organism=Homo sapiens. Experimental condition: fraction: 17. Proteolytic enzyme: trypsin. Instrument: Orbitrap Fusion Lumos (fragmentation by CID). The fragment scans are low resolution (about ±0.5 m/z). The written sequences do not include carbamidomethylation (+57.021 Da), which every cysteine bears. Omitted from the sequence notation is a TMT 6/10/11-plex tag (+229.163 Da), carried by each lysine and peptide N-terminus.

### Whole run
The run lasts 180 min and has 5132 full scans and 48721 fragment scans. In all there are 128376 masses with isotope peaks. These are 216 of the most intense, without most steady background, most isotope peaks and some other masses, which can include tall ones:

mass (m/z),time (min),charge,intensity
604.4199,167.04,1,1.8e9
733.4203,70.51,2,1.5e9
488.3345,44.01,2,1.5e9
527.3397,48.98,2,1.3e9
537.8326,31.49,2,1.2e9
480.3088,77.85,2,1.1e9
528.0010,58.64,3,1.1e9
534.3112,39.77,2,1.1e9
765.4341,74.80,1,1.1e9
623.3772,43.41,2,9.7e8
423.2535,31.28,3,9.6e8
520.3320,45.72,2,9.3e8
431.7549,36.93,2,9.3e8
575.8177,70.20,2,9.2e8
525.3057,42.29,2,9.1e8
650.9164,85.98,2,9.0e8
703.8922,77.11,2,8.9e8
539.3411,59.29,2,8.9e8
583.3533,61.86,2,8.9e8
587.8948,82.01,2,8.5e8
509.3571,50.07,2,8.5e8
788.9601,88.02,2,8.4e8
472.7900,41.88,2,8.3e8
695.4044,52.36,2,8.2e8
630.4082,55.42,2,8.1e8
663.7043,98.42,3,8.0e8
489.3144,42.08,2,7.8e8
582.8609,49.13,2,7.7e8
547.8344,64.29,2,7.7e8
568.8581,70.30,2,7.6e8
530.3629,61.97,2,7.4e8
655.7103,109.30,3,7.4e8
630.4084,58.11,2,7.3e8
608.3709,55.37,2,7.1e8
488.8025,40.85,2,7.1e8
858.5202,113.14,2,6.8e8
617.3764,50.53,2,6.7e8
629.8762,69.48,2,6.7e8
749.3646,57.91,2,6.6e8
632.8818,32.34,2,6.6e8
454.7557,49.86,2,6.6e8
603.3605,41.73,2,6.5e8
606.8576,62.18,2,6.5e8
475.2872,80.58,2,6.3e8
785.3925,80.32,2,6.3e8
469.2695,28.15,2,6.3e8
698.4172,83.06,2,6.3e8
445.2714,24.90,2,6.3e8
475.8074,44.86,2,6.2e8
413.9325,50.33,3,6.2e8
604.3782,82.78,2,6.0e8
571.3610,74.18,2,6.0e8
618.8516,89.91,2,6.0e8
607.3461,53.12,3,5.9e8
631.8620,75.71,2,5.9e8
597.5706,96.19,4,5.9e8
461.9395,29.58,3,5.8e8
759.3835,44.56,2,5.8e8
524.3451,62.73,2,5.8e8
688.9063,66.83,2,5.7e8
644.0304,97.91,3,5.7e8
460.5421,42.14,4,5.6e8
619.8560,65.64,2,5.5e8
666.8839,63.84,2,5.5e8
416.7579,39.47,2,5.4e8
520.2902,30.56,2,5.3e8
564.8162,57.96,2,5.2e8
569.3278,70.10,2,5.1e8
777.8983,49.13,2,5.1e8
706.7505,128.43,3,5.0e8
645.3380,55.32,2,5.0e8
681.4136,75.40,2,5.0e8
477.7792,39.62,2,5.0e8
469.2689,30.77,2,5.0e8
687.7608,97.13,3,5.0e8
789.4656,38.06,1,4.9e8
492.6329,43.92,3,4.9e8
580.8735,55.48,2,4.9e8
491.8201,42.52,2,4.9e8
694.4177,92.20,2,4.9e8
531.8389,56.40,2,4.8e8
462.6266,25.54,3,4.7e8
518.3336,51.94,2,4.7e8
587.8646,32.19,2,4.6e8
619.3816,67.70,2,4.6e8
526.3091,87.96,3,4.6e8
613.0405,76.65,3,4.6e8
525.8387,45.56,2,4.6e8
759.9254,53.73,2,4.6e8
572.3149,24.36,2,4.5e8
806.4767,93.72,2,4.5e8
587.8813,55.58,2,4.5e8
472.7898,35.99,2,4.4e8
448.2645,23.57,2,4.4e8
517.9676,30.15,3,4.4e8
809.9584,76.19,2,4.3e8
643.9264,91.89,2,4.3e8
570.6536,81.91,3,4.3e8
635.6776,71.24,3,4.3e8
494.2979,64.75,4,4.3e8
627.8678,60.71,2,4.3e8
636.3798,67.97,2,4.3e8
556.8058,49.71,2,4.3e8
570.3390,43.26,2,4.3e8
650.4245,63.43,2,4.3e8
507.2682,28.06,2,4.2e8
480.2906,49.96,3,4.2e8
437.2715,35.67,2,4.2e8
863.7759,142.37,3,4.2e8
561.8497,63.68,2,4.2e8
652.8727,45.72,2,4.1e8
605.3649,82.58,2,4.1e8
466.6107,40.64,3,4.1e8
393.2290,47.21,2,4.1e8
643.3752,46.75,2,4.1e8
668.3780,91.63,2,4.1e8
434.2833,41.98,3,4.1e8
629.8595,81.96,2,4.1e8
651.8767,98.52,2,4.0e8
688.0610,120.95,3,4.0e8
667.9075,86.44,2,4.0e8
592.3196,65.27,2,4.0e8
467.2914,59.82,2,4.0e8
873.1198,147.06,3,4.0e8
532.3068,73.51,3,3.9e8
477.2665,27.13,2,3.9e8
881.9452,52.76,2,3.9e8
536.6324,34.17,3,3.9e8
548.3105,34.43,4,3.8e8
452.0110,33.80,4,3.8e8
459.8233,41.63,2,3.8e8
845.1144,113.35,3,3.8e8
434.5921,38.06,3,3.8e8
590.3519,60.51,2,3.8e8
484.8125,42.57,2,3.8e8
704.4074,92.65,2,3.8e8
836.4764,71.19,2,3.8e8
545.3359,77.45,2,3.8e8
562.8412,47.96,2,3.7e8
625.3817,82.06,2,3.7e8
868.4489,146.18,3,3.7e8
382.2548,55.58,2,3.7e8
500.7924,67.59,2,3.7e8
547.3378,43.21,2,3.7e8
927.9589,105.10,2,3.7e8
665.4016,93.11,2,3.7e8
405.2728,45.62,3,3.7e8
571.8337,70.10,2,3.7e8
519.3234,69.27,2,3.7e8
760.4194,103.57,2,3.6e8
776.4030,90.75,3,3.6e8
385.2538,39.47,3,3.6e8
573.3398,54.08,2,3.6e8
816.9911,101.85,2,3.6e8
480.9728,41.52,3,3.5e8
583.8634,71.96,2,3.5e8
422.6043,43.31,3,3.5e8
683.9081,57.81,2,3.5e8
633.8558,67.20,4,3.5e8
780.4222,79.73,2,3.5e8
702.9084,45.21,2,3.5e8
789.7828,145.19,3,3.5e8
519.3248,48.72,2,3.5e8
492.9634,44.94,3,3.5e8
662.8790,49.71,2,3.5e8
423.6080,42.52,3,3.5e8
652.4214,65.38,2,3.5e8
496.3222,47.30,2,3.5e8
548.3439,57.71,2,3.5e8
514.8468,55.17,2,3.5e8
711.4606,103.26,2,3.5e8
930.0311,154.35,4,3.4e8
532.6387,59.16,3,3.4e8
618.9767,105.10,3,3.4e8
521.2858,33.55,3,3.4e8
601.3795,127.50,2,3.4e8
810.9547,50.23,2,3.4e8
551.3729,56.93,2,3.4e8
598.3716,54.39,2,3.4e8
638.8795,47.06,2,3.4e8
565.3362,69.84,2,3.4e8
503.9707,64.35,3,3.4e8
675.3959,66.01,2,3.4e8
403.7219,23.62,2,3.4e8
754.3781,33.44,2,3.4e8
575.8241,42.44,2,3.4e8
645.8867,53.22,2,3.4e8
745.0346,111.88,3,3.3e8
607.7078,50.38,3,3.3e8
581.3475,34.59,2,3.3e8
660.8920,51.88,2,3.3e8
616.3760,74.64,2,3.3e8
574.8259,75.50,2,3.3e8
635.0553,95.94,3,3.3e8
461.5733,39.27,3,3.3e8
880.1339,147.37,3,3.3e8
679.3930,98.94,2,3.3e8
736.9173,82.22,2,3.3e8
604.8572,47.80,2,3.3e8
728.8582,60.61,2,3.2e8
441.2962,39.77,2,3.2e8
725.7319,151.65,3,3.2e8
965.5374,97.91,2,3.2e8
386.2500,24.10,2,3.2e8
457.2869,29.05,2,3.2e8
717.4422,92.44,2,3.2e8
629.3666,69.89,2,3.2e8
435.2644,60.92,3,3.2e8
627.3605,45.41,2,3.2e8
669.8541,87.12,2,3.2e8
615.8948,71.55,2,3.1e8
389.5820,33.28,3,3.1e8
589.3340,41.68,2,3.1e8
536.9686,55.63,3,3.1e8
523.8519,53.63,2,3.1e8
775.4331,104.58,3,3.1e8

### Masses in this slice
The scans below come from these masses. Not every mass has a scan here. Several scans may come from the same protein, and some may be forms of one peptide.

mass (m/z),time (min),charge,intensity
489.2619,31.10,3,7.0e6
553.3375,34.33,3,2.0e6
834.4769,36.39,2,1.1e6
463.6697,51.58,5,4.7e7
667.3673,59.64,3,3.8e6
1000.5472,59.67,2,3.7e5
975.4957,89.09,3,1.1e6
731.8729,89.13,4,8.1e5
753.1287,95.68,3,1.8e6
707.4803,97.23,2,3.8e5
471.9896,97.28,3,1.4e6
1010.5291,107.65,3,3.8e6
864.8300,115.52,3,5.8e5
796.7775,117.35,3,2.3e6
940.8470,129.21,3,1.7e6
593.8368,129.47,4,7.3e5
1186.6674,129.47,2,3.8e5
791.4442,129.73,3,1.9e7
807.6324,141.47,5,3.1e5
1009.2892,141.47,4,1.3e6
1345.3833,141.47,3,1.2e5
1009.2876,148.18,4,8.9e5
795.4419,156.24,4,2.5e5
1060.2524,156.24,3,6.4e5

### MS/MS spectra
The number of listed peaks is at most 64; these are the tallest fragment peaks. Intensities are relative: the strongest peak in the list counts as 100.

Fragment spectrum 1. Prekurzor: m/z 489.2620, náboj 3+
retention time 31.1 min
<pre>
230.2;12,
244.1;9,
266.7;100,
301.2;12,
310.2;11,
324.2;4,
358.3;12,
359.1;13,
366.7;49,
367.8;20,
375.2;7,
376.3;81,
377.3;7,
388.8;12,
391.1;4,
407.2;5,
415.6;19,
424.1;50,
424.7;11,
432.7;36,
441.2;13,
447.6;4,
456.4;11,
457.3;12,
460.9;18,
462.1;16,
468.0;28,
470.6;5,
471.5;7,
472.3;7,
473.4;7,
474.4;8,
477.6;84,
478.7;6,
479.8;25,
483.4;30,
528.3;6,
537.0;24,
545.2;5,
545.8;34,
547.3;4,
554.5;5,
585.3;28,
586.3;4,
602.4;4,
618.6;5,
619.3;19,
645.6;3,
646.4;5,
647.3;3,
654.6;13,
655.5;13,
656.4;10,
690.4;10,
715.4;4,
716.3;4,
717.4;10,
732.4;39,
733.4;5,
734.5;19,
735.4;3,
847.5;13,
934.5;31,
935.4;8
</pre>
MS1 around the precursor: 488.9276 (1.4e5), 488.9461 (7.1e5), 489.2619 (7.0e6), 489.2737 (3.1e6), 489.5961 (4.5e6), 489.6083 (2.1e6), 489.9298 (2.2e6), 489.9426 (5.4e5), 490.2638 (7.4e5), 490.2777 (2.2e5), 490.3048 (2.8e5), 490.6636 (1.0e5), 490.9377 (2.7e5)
Peptide: LNQM(+15.99)DQDK [98%]
Protein: DNA replication licensing factor MCM2 (MCM2, P49736)
Matched peaks:
m/z 310.2: y3++
m/z 366.7: b4++
m/z 376.3: y1
m/z 377.3: y1 iso1
m/z 424.1: b5++
m/z 441.2: y5++
m/z 457.3: b2
m/z 483.4: p-H2O+++
m/z 537.0: b7-H2O++
m/z 545.8: b7++
m/z 585.3: b3
m/z 586.3: b3 iso1
m/z 602.4: y3-NH3
m/z 619.3: y3
m/z 715.4: b4-NH3
m/z 717.4: y4-NH3
m/z 732.4: b4
m/z 733.4: b4 iso1
m/z 734.5: y4
m/z 735.4: y4 iso1
m/z 847.5: b5

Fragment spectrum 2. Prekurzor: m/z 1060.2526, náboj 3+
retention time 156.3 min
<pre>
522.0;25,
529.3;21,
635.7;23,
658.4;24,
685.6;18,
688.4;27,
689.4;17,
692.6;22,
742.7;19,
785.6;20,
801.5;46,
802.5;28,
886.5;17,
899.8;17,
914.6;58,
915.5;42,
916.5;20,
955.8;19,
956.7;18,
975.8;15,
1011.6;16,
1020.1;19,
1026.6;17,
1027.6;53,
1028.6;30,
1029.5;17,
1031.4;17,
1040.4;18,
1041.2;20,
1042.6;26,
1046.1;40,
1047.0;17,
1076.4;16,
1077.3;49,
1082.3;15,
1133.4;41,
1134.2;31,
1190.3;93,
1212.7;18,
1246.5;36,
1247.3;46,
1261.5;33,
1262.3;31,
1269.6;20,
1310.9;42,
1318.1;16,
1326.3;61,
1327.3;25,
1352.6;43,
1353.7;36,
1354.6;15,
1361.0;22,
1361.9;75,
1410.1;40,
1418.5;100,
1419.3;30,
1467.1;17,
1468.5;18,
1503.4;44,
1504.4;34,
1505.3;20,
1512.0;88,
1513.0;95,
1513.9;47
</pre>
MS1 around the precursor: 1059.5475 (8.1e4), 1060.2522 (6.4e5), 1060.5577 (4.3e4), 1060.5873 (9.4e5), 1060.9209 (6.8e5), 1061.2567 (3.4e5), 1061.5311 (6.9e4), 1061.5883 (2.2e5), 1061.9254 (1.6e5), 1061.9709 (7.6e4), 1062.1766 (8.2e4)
Peptide: DNTQLLINQLWQLPTERVEEAIVAR [99%]
Protein: Ribosome biogenesis regulatory protein homolog (RRS1, Q15050)
Matched peaks:
m/z 522.0: y9++
m/z 529.3: y5
m/z 658.4: y6
m/z 685.6: y12++
m/z 688.4: b4
m/z 801.5: b5
m/z 802.5: b5 iso1
m/z 886.5: y8
m/z 914.6: b6
m/z 915.5: b6 iso1
m/z 955.8: y16++
m/z 1027.6: b7
m/z 1028.6: b7 iso1
m/z 1042.6: y9
m/z 1133.4: y19++
m/z 1246.5: y21++
m/z 1261.5: b19++
m/z 1269.6: b9
m/z 1361.0: y23++

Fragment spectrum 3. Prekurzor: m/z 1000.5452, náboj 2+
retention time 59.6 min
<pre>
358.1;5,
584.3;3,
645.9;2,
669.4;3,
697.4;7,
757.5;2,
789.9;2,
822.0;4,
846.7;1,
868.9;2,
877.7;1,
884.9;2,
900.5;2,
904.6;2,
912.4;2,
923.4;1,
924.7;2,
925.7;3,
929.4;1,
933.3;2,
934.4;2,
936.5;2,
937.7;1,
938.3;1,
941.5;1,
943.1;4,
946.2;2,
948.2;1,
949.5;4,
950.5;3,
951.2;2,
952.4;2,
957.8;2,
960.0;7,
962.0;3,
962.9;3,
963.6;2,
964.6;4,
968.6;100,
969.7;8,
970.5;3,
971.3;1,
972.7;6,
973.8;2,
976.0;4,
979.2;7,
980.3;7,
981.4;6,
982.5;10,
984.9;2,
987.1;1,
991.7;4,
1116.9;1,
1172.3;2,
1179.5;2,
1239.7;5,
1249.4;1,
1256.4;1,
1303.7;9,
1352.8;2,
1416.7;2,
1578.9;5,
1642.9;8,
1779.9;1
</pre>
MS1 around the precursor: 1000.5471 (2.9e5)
Peptide: QPELPEQQM(+15.99)GQLK [90%]
Protein: Involucrin (IVL, P07476)
Matched peaks:
m/z 584.3: b3
m/z 669.4: a4
m/z 697.4: b4
m/z 822.0: y12++
m/z 949.5: y6
m/z 950.5: y6 iso1
m/z 991.7: p-H2O++
m/z 1303.7: y9
m/z 1642.9: y12

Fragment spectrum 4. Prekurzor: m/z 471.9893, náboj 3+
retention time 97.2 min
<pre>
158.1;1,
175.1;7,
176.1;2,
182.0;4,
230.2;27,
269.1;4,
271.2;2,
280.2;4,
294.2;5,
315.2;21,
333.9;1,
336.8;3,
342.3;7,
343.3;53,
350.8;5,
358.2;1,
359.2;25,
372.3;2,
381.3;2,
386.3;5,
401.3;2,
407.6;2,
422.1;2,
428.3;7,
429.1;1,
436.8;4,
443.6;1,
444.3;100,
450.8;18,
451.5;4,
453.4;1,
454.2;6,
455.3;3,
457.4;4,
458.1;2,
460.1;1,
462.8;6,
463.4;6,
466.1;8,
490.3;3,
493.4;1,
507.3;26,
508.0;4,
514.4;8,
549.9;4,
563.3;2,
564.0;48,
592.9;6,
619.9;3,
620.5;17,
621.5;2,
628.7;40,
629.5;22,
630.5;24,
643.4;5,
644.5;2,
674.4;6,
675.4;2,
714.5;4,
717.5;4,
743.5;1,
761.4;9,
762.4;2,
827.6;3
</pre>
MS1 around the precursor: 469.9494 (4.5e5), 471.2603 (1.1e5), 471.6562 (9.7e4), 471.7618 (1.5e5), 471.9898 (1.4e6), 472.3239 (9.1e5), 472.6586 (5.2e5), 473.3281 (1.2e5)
Peptide: KLAELLLR [99%]
Protein: Kinase D-interacting substrate of 220 kDa (KIDINS220, Q9ULH0)
Matched peaks:
m/z 175.1: y1
m/z 401.3: y3
m/z 450.8: b4++
m/z 507.3: b5++
m/z 514.4: y4
m/z 564.0: b6++
m/z 620.5: b7++
m/z 643.4: y5
m/z 644.5: y5 iso1
m/z 714.5: y6
m/z 827.6: y7

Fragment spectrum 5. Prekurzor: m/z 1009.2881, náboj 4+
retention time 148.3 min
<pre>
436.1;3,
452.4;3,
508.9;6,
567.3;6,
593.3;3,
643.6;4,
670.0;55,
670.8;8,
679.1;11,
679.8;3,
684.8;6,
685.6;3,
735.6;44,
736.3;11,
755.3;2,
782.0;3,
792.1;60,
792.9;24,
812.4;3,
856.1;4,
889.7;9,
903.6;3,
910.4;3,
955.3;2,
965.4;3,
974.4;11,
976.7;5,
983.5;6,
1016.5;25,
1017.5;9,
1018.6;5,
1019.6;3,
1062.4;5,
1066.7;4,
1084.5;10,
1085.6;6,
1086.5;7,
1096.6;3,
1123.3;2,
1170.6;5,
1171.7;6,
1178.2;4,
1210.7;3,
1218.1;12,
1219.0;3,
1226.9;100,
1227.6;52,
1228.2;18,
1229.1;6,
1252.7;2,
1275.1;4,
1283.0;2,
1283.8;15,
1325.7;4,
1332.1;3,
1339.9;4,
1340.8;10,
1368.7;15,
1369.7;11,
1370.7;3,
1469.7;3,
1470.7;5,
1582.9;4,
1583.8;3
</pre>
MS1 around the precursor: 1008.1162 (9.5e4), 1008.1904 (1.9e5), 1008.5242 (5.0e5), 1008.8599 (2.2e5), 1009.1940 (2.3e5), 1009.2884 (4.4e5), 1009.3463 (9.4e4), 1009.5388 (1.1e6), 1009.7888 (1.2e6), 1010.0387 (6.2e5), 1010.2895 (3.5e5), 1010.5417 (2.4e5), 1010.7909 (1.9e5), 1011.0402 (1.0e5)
Peptide: AM(+15.99)QAAGQIPATALLPTMTPDGLAVTPTPVPVVGSQMTR [90%]
Protein: Splicing factor U2AF 65 kDa subunit (U2AF2, P26368)
Matched peaks:
m/z 679.1: y6 or b12++
m/z 684.8: y13++
m/z 735.6: y14++ or b13++
m/z 792.1: b14++
m/z 903.6: b7
m/z 974.4: y9
m/z 1016.5: b8
m/z 1017.5: b8 iso1
m/z 1096.6: b9-NH3
m/z 1170.6: y11
m/z 1178.2: y23++
m/z 1218.1: y24-NH3++ or y24-H2O++
m/z 1226.9: y24++
m/z 1339.9: y26++
m/z 1368.7: y13
m/z 1369.7: y13 iso1
m/z 1582.9: b14
m/z 1583.8: b14 iso1

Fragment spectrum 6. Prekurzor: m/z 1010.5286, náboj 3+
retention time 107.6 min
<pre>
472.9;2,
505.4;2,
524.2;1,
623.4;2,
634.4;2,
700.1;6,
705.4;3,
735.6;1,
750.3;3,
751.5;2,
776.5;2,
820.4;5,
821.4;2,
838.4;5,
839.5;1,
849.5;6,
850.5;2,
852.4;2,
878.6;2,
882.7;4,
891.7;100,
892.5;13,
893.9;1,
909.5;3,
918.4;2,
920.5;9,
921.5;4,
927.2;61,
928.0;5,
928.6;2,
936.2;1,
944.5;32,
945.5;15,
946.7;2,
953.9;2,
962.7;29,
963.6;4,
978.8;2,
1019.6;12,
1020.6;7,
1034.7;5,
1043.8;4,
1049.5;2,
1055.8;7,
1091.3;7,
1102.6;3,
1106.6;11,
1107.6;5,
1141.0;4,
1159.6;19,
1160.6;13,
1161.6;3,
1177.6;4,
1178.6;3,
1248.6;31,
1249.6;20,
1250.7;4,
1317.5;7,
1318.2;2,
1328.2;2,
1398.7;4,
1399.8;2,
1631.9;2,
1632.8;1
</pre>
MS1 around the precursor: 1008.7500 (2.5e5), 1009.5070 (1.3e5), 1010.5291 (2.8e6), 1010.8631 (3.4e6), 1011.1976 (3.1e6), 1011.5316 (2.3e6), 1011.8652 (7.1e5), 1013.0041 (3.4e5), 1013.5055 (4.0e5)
Peptide: none found

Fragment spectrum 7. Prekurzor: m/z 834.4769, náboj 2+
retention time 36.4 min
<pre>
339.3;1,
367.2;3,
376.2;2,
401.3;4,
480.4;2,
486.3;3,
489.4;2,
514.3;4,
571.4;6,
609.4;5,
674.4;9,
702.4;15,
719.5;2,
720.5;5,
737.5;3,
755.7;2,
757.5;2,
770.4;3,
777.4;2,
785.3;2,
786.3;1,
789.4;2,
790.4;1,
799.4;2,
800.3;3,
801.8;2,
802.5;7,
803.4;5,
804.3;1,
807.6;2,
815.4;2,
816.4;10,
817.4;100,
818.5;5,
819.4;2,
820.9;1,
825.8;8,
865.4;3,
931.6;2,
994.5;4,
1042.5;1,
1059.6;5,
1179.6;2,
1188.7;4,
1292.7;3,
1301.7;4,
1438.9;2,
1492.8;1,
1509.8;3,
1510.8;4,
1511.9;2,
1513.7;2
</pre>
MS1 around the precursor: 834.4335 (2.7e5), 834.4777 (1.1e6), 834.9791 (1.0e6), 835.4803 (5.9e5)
Peptide: HLEQQEGQLK [99%]
Protein: Involucrin (IVL, P07476)
Matched peaks:
m/z 367.2: b1
m/z 376.2: y1
m/z 480.4: b2
m/z 489.4: y2
m/z 609.4: b3
m/z 674.4: y4
m/z 720.5: b4-NH3
m/z 737.5: b4
m/z 865.4: b5
m/z 994.5: b6
m/z 1059.6: y7
m/z 1179.6: b8
m/z 1188.7: y8
m/z 1292.7: b9
m/z 1301.7: y9

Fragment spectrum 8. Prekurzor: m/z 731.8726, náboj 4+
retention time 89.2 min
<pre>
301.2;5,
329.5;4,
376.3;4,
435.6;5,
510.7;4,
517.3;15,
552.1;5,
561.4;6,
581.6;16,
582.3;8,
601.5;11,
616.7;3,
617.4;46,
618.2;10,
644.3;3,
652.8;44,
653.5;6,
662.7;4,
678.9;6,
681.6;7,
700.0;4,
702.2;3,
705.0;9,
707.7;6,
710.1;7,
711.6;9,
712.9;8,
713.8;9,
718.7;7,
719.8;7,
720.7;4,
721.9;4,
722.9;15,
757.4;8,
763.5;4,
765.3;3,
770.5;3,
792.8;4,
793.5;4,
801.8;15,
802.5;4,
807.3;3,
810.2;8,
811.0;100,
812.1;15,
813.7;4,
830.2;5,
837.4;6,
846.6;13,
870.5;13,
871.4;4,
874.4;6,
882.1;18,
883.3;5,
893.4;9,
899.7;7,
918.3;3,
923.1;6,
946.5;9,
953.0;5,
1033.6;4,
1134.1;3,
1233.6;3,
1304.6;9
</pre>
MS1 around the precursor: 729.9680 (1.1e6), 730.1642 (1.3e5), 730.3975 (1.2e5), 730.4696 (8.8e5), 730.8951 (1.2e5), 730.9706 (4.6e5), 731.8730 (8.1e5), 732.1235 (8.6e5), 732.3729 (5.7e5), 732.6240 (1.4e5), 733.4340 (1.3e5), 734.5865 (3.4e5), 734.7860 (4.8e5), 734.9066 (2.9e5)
Peptide: DNQGILYEAAPTSTLTCDSGPQK [99%]
Protein: Serine/threonine-protein kinase VRK3 (VRK3, Q8IV63)
Matched peaks:
m/z 376.3: y1
m/z 517.3: b7++
m/z 601.5: y3
m/z 617.4: b9++
m/z 644.3: b4
m/z 652.8: b10++
m/z 711.6: y11++
m/z 757.4: b5
m/z 811.0: y13++
m/z 846.6: y14++
m/z 870.5: b6
m/z 871.4: b6 iso1
m/z 882.1: y15++
m/z 893.4: b15-H2O++
m/z 946.5: y16++
m/z 953.0: b16++
m/z 1033.6: b7
m/z 1134.1: b19++
m/z 1304.6: b10

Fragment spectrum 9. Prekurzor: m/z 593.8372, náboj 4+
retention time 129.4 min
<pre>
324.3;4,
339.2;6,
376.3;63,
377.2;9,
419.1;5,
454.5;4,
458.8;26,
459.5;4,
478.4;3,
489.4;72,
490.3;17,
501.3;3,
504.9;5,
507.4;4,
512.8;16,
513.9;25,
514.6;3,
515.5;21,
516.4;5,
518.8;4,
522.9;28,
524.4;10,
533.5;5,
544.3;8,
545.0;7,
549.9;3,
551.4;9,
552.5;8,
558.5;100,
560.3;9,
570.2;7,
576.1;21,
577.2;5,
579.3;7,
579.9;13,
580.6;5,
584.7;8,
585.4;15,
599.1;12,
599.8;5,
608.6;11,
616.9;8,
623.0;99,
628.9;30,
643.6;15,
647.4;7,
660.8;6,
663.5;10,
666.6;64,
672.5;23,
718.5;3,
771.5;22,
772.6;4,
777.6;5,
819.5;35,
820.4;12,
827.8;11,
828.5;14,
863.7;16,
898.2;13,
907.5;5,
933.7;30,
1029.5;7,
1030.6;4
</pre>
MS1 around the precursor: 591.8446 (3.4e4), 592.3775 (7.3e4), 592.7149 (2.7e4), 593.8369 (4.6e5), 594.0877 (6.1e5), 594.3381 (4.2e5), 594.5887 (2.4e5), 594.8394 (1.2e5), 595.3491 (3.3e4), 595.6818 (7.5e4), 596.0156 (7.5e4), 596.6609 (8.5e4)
Peptide: IMETDPLQQGQALASALK [99%]
Protein: Guanine nucleotide-binding protein-like 3-like protein (GNL3L, Q9NVN8)
Matched peaks:
m/z 324.3: y4++
m/z 376.3: y1
m/z 377.2: y1 iso1
m/z 489.4: y2
m/z 490.3: y2 iso1
m/z 544.3: y9++
m/z 560.3: y3
m/z 608.6: y10++
m/z 643.6: b9++
m/z 647.4: y4
m/z 672.5: y11++
m/z 718.5: y5
m/z 771.5: b12++
m/z 777.6: y13++
m/z 819.5: b5
m/z 820.4: b5 iso1
m/z 827.8: b13++
m/z 863.7: b14++
m/z 933.7: b16-H2O++
m/z 1029.5: b7

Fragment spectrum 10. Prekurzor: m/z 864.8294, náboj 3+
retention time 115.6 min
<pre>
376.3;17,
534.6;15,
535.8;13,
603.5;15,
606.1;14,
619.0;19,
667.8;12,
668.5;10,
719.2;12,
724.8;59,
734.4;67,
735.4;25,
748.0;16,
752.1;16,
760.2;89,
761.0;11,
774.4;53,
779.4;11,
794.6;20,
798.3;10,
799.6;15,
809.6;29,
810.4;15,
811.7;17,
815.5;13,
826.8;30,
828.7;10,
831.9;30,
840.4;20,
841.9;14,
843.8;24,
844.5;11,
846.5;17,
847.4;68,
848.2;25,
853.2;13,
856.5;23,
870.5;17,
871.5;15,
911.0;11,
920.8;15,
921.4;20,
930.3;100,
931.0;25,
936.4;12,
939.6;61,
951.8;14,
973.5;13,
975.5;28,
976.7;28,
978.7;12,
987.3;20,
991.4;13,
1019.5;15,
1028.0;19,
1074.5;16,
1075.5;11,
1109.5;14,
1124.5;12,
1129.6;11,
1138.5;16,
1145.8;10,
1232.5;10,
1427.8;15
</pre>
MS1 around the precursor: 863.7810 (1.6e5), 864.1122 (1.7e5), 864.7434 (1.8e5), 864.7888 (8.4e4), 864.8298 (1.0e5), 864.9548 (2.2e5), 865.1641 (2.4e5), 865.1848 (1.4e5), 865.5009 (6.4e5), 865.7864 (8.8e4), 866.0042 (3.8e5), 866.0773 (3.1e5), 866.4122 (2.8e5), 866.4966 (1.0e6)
Peptide: LGGLTQAPGNPVLAVQIN(+0.98)QDK [85%]; LGGLTQAPGNPVLAVQINQ(+0.98)DK [10%]
Positional isomers that this scan does not fully resolve.
Protein: Splicing factor U2AF 65 kDa subunit (U2AF2, P26368)
Matched peaks (best match):
m/z 376.3: y1
m/z 667.8: b12++
m/z 724.8: b13++
m/z 734.4: y4
m/z 735.4: y4 iso1
m/z 760.2: b14++
m/z 799.6: b6
m/z 809.6: b15++
m/z 847.4: y5
m/z 870.5: b7
m/z 930.3: b17++
m/z 939.6: a8
m/z 975.5: y6
m/z 978.7: b18-H2O++
m/z 1074.5: y7
m/z 1075.5: y7 iso1
m/z 1109.5: b20++

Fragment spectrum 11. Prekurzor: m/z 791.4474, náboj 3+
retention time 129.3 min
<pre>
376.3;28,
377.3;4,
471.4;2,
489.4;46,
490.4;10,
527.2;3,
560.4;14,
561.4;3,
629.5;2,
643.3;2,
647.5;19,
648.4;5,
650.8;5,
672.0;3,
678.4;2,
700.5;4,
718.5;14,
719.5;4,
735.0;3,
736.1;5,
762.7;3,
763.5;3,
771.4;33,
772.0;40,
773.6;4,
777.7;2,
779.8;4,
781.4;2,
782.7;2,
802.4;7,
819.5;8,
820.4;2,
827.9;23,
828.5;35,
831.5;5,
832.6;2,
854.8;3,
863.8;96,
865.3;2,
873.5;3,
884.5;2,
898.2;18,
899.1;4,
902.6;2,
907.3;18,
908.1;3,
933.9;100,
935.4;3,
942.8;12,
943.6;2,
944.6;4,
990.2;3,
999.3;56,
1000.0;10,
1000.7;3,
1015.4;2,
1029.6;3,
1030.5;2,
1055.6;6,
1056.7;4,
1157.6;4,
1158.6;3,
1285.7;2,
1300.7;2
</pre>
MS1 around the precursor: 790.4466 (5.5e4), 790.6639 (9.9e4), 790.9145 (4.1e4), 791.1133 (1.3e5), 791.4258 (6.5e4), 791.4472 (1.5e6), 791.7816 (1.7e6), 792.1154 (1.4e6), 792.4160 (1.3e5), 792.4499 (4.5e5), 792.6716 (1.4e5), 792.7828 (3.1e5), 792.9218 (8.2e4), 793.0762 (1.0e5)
Same neutral mass as scan 9, in a different charge state and at about the same time. Recurring here: that scan's b12++, b13++, b14++, y1, y2, y3, y4 and y5.
Peptide: IMETDPLQQGQALASALK [99%]
Protein: Guanine nucleotide-binding protein-like 3-like protein (GNL3L, Q9NVN8)
Matched peaks:
m/z 376.3: y1
m/z 377.3: y1 iso1
m/z 471.4: y2-H2O
m/z 489.4: y2
m/z 490.4: y2 iso1
m/z 560.4: y3
m/z 561.4: y3 iso1
m/z 629.5: y4-H2O
m/z 647.5: y4
m/z 648.4: y4 iso1
m/z 700.5: y5-H2O
m/z 718.5: y5
m/z 719.5: y5 iso1
m/z 771.4: b12++
m/z 827.9: b13++
m/z 831.5: y6
m/z 832.6: y6 iso1
m/z 863.8: b14++
m/z 898.2: b15-H2O++
m/z 902.6: y7
m/z 907.3: b15++
m/z 942.8: b16++
m/z 999.3: b17++
m/z 1029.6: b7
m/z 1157.6: b8
m/z 1158.6: b8 iso1
m/z 1285.7: b9

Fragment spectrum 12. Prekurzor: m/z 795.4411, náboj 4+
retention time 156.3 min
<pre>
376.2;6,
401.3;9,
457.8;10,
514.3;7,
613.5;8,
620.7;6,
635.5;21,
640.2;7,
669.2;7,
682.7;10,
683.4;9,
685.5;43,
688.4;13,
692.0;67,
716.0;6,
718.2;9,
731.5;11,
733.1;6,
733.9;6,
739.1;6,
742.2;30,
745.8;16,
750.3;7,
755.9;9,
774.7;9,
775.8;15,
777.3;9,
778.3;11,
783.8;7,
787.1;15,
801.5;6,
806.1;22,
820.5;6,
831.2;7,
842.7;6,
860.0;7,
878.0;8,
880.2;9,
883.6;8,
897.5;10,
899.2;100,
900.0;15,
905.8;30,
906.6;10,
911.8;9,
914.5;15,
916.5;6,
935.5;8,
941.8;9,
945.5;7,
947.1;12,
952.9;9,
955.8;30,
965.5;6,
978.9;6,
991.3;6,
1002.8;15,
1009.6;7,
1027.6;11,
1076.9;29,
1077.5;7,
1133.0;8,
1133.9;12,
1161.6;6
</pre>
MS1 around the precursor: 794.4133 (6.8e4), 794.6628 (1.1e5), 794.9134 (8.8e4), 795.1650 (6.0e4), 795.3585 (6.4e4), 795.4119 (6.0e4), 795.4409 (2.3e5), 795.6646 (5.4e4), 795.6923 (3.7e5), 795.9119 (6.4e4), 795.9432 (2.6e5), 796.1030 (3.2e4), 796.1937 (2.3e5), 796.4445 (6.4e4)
The same neutral mass as scan 2, at another charge and at about the same time. Recurring here: scan 2's b4, b5, b6, b7, y12++, y16++ and y19++.
Peptide: DNTQLLINQLWQLPTERVEEAIVAR [90%]
Protein: Ribosome biogenesis regulatory protein homolog (RRS1, Q15050)
Matched peaks:
m/z 685.5: y12++
m/z 688.4: b4
m/z 692.0: b10++
m/z 718.2: y18+++
m/z 733.1: y13-H2O++
m/z 742.2: y13++
m/z 755.9: y19+++
m/z 801.5: b5
m/z 806.1: y14++
m/z 897.5: b6-NH3
m/z 899.2: y15++
m/z 905.8: b13++
m/z 914.5: b6
m/z 955.8: y16++
m/z 1009.6: b7-H2O
m/z 1027.6: b7
m/z 1076.9: y18++
m/z 1133.0: y19++

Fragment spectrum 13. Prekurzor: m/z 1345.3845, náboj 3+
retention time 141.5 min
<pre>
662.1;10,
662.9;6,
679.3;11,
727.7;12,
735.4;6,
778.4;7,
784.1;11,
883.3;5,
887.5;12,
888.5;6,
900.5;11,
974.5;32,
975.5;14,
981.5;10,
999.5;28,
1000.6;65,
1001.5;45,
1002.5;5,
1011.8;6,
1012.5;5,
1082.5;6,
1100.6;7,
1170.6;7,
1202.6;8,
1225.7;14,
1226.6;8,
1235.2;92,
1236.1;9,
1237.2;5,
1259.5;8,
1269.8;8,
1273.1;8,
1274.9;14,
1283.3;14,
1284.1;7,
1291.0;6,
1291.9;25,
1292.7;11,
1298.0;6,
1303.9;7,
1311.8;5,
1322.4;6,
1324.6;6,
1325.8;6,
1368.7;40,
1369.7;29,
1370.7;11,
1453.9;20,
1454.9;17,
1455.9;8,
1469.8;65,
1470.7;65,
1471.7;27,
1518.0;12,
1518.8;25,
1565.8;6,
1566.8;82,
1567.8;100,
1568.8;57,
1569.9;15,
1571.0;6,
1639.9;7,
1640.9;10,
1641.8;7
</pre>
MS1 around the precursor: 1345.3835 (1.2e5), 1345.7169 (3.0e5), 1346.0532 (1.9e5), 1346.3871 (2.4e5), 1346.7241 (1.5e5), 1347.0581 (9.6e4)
The same neutral mass as scan 5, at another charge, but 7 min earlier. A modification may sit on another residue here, which would move the fragments between the two sites. Recurring here: that scan's y9, y11 and y13.
Peptide: AMQAAGQIPATALLPTM(+15.99)TPDGLAVTPTPVPVVGSQMTR [90%]
Protein: Splicing factor U2AF 65 kDa subunit (U2AF2, P26368)
Matched peaks:
m/z 679.3: y6
m/z 735.4: y14++
m/z 778.4: y7
m/z 784.1: b14++
m/z 887.5: b7
m/z 888.5: b7 iso1
m/z 974.5: y9
m/z 975.5: y9 iso1
m/z 1000.6: b8
m/z 1001.5: b8 iso1
m/z 1011.8: y20++
m/z 1170.6: y11
m/z 1269.8: b11
m/z 1283.3: b24++
m/z 1368.7: y13
m/z 1369.7: y13 iso1
m/z 1453.9: b13
m/z 1454.9: b13 iso1
m/z 1469.8: y14
m/z 1470.7: y14 iso1
m/z 1518.0: y30++
m/z 1566.8: b14
m/z 1567.8: b14 iso1
m/z 1568.8: y15
m/z 1569.9: y15 iso1
m/z 1639.9: y16

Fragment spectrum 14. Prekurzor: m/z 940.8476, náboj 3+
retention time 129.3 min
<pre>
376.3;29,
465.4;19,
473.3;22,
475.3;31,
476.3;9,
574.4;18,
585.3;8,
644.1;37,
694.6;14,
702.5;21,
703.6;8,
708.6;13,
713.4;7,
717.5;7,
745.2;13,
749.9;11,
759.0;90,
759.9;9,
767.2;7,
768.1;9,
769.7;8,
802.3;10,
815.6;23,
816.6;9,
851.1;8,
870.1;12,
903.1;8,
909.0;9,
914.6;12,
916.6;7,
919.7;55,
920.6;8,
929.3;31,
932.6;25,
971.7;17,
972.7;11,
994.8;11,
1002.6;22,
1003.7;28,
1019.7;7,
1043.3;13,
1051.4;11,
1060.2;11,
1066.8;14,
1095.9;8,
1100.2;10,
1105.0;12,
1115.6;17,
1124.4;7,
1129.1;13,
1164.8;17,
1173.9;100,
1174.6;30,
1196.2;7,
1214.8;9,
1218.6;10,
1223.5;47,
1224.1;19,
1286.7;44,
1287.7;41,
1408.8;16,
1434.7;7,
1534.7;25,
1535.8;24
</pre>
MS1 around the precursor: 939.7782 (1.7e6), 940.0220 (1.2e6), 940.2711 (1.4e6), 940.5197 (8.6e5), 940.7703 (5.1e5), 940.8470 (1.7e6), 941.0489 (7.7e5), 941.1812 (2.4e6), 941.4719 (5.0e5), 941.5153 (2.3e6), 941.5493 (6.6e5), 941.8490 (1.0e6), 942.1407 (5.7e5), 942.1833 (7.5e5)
Peptide: IELCSGLSEGGTTPSMGVLQVVK [99%]
Protein: Copper homeostasis protein cutC homolog (CUTC, Q9NTM9)
Matched peaks:
m/z 376.3: y1
m/z 475.3: y2
m/z 476.3: y2 iso1
m/z 574.4: y3
m/z 585.3: b3
m/z 644.1: y10++
m/z 694.6: y11++
m/z 702.5: y4
m/z 703.6: y4 iso1
m/z 708.6: b12-H2O++
m/z 745.2: y12++
m/z 759.0: b13-H2O++
m/z 768.1: b13++
m/z 802.3: y14++
m/z 815.6: y5
m/z 851.1: b15-H2O++
m/z 914.6: y6
m/z 916.6: b16-H2O++
m/z 971.7: y7
m/z 972.7: y7 iso1
m/z 1002.6: b7
m/z 1003.7: b18++
m/z 1060.2: b19++
m/z 1124.4: b20++
m/z 1164.8: b21-H2O++
m/z 1173.9: b21++
m/z 1218.6: b9
m/z 1223.5: b22++
m/z 1286.7: y10
m/z 1287.7: y10 iso1
m/z 1534.7: b13
m/z 1535.8: b13 iso1

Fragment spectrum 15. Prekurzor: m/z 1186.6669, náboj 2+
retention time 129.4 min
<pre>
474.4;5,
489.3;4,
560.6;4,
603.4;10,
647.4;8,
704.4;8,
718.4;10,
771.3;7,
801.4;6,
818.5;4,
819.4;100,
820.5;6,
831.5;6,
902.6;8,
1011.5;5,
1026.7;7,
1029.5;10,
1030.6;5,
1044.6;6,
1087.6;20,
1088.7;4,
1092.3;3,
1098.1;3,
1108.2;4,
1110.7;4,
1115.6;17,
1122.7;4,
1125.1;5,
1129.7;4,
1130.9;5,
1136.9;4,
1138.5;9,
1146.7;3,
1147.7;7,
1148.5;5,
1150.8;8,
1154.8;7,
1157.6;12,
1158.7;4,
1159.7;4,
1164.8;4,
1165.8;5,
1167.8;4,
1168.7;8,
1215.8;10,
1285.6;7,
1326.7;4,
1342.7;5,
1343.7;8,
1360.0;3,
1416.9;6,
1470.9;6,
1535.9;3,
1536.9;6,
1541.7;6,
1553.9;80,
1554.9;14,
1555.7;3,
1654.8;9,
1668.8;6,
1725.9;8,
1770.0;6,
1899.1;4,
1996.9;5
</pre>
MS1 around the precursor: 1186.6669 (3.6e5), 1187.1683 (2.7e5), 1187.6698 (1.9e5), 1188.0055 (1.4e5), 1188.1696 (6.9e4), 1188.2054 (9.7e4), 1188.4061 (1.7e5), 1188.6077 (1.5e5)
The same neutral mass as scan 9, at another charge and at about the same time. Shared peaks include that scan's b5, b7, y2, y4 and y5.
Peptide: IMETDPLQQGQALASALK [99%]
Protein: Guanine nucleotide-binding protein-like 3-like protein (GNL3L, Q9NVN8)
Matched peaks:
m/z 474.4: b2
m/z 489.3: y2
m/z 603.4: b3
m/z 647.4: y4
m/z 704.4: b4
m/z 718.4: y5
m/z 801.4: b5-H2O
m/z 819.4: b5
m/z 820.5: b5 iso1
m/z 831.5: y6
m/z 902.6: y7
m/z 1011.5: b7-H2O
m/z 1029.5: b7
m/z 1087.6: y9
m/z 1088.7: y9 iso1
m/z 1129.7: a8
m/z 1157.6: b8
m/z 1158.7: b8 iso1
m/z 1215.8: y10
m/z 1285.6: b9
m/z 1326.7: y11-NH3
m/z 1342.7: b10
m/z 1343.7: y11
m/z 1535.9: y13-H2O
m/z 1536.9: y13-NH3
m/z 1541.7: b12
m/z 1553.9: y13
m/z 1554.9: y13 iso1
m/z 1654.8: b13
m/z 1668.8: y14
m/z 1725.9: b14
m/z 1770.0: y15
m/z 1899.1: y16

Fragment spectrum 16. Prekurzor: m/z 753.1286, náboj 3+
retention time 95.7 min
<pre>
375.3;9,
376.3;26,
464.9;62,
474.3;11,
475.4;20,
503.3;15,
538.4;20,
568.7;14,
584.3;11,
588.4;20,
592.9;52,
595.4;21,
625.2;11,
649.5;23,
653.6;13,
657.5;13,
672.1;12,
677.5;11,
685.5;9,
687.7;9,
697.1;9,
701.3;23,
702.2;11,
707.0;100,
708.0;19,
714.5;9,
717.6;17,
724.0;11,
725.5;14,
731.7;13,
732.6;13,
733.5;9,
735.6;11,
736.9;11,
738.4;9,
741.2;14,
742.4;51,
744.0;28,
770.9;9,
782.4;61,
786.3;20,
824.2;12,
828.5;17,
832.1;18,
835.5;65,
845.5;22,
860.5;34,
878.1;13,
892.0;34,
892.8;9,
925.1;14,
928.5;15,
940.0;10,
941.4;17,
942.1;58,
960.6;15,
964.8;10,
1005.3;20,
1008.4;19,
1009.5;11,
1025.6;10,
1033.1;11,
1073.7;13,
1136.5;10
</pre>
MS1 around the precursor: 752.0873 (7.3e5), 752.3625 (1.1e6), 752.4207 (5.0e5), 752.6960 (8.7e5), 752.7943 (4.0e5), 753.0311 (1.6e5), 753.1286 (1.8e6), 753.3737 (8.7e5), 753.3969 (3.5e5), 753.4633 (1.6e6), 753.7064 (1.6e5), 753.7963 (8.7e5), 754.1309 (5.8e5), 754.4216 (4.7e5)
Peptide: KLLDQQLDQELVK [99%]
Protein: Involucrin (IVL, P07476)
Matched peaks:
m/z 376.3: y1
m/z 464.9: b4++
m/z 475.4: y2
m/z 588.4: y3
m/z 592.9: b6++
m/z 649.5: b7++
m/z 707.0: b8++
m/z 717.6: y4
m/z 828.5: y5-NH3
m/z 835.5: b10++
m/z 845.5: y5
m/z 892.0: b11++
m/z 960.6: y6
m/z 1073.7: y7

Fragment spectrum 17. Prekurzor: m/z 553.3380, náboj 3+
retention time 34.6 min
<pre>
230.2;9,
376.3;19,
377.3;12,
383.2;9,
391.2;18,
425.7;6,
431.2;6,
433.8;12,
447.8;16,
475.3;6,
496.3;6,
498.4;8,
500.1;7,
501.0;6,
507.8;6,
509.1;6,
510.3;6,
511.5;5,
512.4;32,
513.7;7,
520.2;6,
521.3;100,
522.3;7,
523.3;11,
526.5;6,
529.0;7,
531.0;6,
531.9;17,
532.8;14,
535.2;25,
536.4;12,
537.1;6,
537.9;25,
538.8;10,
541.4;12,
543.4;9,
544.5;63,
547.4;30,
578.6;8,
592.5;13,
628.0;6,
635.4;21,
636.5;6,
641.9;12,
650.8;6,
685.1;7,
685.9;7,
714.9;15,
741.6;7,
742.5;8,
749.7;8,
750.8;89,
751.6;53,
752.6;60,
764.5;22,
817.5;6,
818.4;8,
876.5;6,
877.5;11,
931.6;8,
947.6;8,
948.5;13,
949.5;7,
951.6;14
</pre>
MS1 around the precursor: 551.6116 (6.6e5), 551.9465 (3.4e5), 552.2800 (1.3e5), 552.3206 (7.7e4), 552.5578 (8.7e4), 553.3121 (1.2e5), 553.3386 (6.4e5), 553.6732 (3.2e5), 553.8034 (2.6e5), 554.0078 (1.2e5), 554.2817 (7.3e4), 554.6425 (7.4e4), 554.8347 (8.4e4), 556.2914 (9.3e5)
Peptide: KGHLECVK [99%]
Protein: Kinase D-interacting substrate of 220 kDa (KIDINS220, Q9ULH0)
Matched peaks:
m/z 376.3: y1
m/z 391.2: b3++
m/z 447.8: b4++
m/z 475.3: y2
m/z 507.8: y6++
m/z 512.4: b5++
m/z 547.4: p-H2O+++
m/z 592.5: b6++
m/z 635.4: y3
m/z 636.5: y3 iso1
m/z 641.9: b7++
m/z 764.5: y4
m/z 877.5: y5

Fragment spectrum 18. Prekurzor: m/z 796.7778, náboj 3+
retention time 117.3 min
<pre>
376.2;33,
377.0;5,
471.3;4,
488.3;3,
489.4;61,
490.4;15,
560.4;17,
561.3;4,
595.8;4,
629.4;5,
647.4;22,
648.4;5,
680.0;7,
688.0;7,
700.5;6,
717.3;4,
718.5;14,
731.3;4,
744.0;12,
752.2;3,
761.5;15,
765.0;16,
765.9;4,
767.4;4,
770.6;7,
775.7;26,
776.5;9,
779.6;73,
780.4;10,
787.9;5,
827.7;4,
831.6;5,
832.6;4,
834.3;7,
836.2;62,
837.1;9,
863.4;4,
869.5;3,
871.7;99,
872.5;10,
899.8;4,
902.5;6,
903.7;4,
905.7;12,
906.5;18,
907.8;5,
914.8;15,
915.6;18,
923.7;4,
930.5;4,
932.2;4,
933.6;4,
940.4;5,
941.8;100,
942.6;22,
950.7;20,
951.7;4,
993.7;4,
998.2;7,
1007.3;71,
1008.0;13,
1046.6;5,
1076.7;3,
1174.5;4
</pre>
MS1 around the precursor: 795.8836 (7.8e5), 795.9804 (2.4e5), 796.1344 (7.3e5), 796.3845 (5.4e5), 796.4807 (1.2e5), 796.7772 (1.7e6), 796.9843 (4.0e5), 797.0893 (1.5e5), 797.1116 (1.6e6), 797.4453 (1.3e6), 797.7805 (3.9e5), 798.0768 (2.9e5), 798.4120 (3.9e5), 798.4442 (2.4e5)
Compared with scan 11, the neutral mass is about 15.99 Da heavier. Recurring here: scan 11's y1, y2, y3, y4, y5, y6 and y7. Moved by the same mass, divided by the ion's charge: that scan's b12++ to 779.6, b13++ to 836.2, b14++ to 871.7, b15++ to 914.8, b16++ to 950.7.
Peptide: IM(+15.99)ETDPLQQGQALASALK [99%]
Protein: Guanine nucleotide-binding protein-like 3-like protein (GNL3L, Q9NVN8)
Matched peaks:
m/z 376.2: y1
m/z 377.0: y1 iso1
m/z 489.4: y2
m/z 490.4: y2 iso1
m/z 560.4: y3
m/z 561.3: y3 iso1
m/z 629.4: y4-H2O
m/z 647.4: y4
m/z 648.4: y4 iso1
m/z 680.0: b10++
m/z 700.5: y5-H2O
m/z 718.5: y5
m/z 744.0: b11++
m/z 779.6: b12++
m/z 831.6: y6
m/z 836.2: b13++
m/z 871.7: b14++
m/z 902.5: y7
m/z 903.7: y7 iso1
m/z 914.8: b15++
m/z 941.8: b16-H2O++ or y16-NH3++
m/z 950.7: b16++
m/z 1007.3: b17++

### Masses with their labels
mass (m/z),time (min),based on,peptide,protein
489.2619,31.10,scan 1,LNQM(+15.99)DQDK,MCM2
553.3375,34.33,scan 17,KGHLECVK,KIDINS220
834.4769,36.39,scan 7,HLEQQEGQLK,IVL
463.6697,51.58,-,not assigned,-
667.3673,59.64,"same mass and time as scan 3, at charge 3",QPELPEQQM(+15.99)GQLK,IVL
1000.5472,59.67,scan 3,QPELPEQQM(+15.99)GQLK,IVL
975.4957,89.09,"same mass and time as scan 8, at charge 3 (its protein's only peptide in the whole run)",DNQGILYEAAPTSTLTCDSGPQK,VRK3 (rests on one peptide)
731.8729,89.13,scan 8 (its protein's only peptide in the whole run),DNQGILYEAAPTSTLTCDSGPQK,VRK3 (rests on one peptide)
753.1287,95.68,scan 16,KLLDQQLDQELVK,IVL
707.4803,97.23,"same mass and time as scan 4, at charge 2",KLAELLLR,KIDINS220
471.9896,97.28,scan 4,KLAELLLR,KIDINS220
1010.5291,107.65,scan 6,not assigned,-
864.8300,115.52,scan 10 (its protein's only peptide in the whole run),LGGLTQAPGNPVLAVQIN(+0.98)QDK (site uncertain),U2AF2 (rests on one peptide)
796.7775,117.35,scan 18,IM(+15.99)ETDPLQQGQALASALK,GNL3L
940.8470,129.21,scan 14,IELCSGLSEGGTTPSMGVLQVVK,CUTC
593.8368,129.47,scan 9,IMETDPLQQGQALASALK,GNL3L
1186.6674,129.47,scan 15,IMETDPLQQGQALASALK,GNL3L
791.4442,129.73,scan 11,IMETDPLQQGQALASALK,GNL3L
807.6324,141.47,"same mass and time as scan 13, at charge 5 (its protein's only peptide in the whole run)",AMQAAGQIPATALLPTM(+15.99)TPDGLAVTPTPVPVVGSQMTR,U2AF2 (rests on one peptide)
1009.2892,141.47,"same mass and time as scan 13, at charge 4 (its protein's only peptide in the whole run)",AMQAAGQIPATALLPTM(+15.99)TPDGLAVTPTPVPVVGSQMTR,U2AF2 (rests on one peptide)
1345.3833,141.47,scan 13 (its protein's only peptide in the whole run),AMQAAGQIPATALLPTM(+15.99)TPDGLAVTPTPVPVVGSQMTR,U2AF2 (rests on one peptide)
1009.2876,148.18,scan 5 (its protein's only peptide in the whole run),AM(+15.99)QAAGQIPATALLPTMTPDGLAVTPTPVPVVGSQMTR,U2AF2 (rests on one peptide)
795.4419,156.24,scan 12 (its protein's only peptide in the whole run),DNTQLLINQLWQLPTERVEEAIVAR,RRS1 (rests on one peptide)
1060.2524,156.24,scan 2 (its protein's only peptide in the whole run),DNTQLLINQLWQLPTERVEEAIVAR,RRS1 (rests on one peptide)

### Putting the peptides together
- Scans 3, 7 and 16: 3 peptides of Involucrin (IVL, P07476). These scans cover residues 128-140, 165-174 and 302-314 of its 585 residues.
- Scans 4 and 17: 2 peptides of Kinase D-interacting substrate of 220 kDa (KIDINS220, Q9ULH0). These scans cover residues 180-187 and 382-389 of its 1771 residues.
- Scans 5, 10 and 13: 2 peptides of Splicing factor U2AF 65 kDa subunit (U2AF2, P26368). These scans cover residues 109-146 and 175-195 of its 475 residues.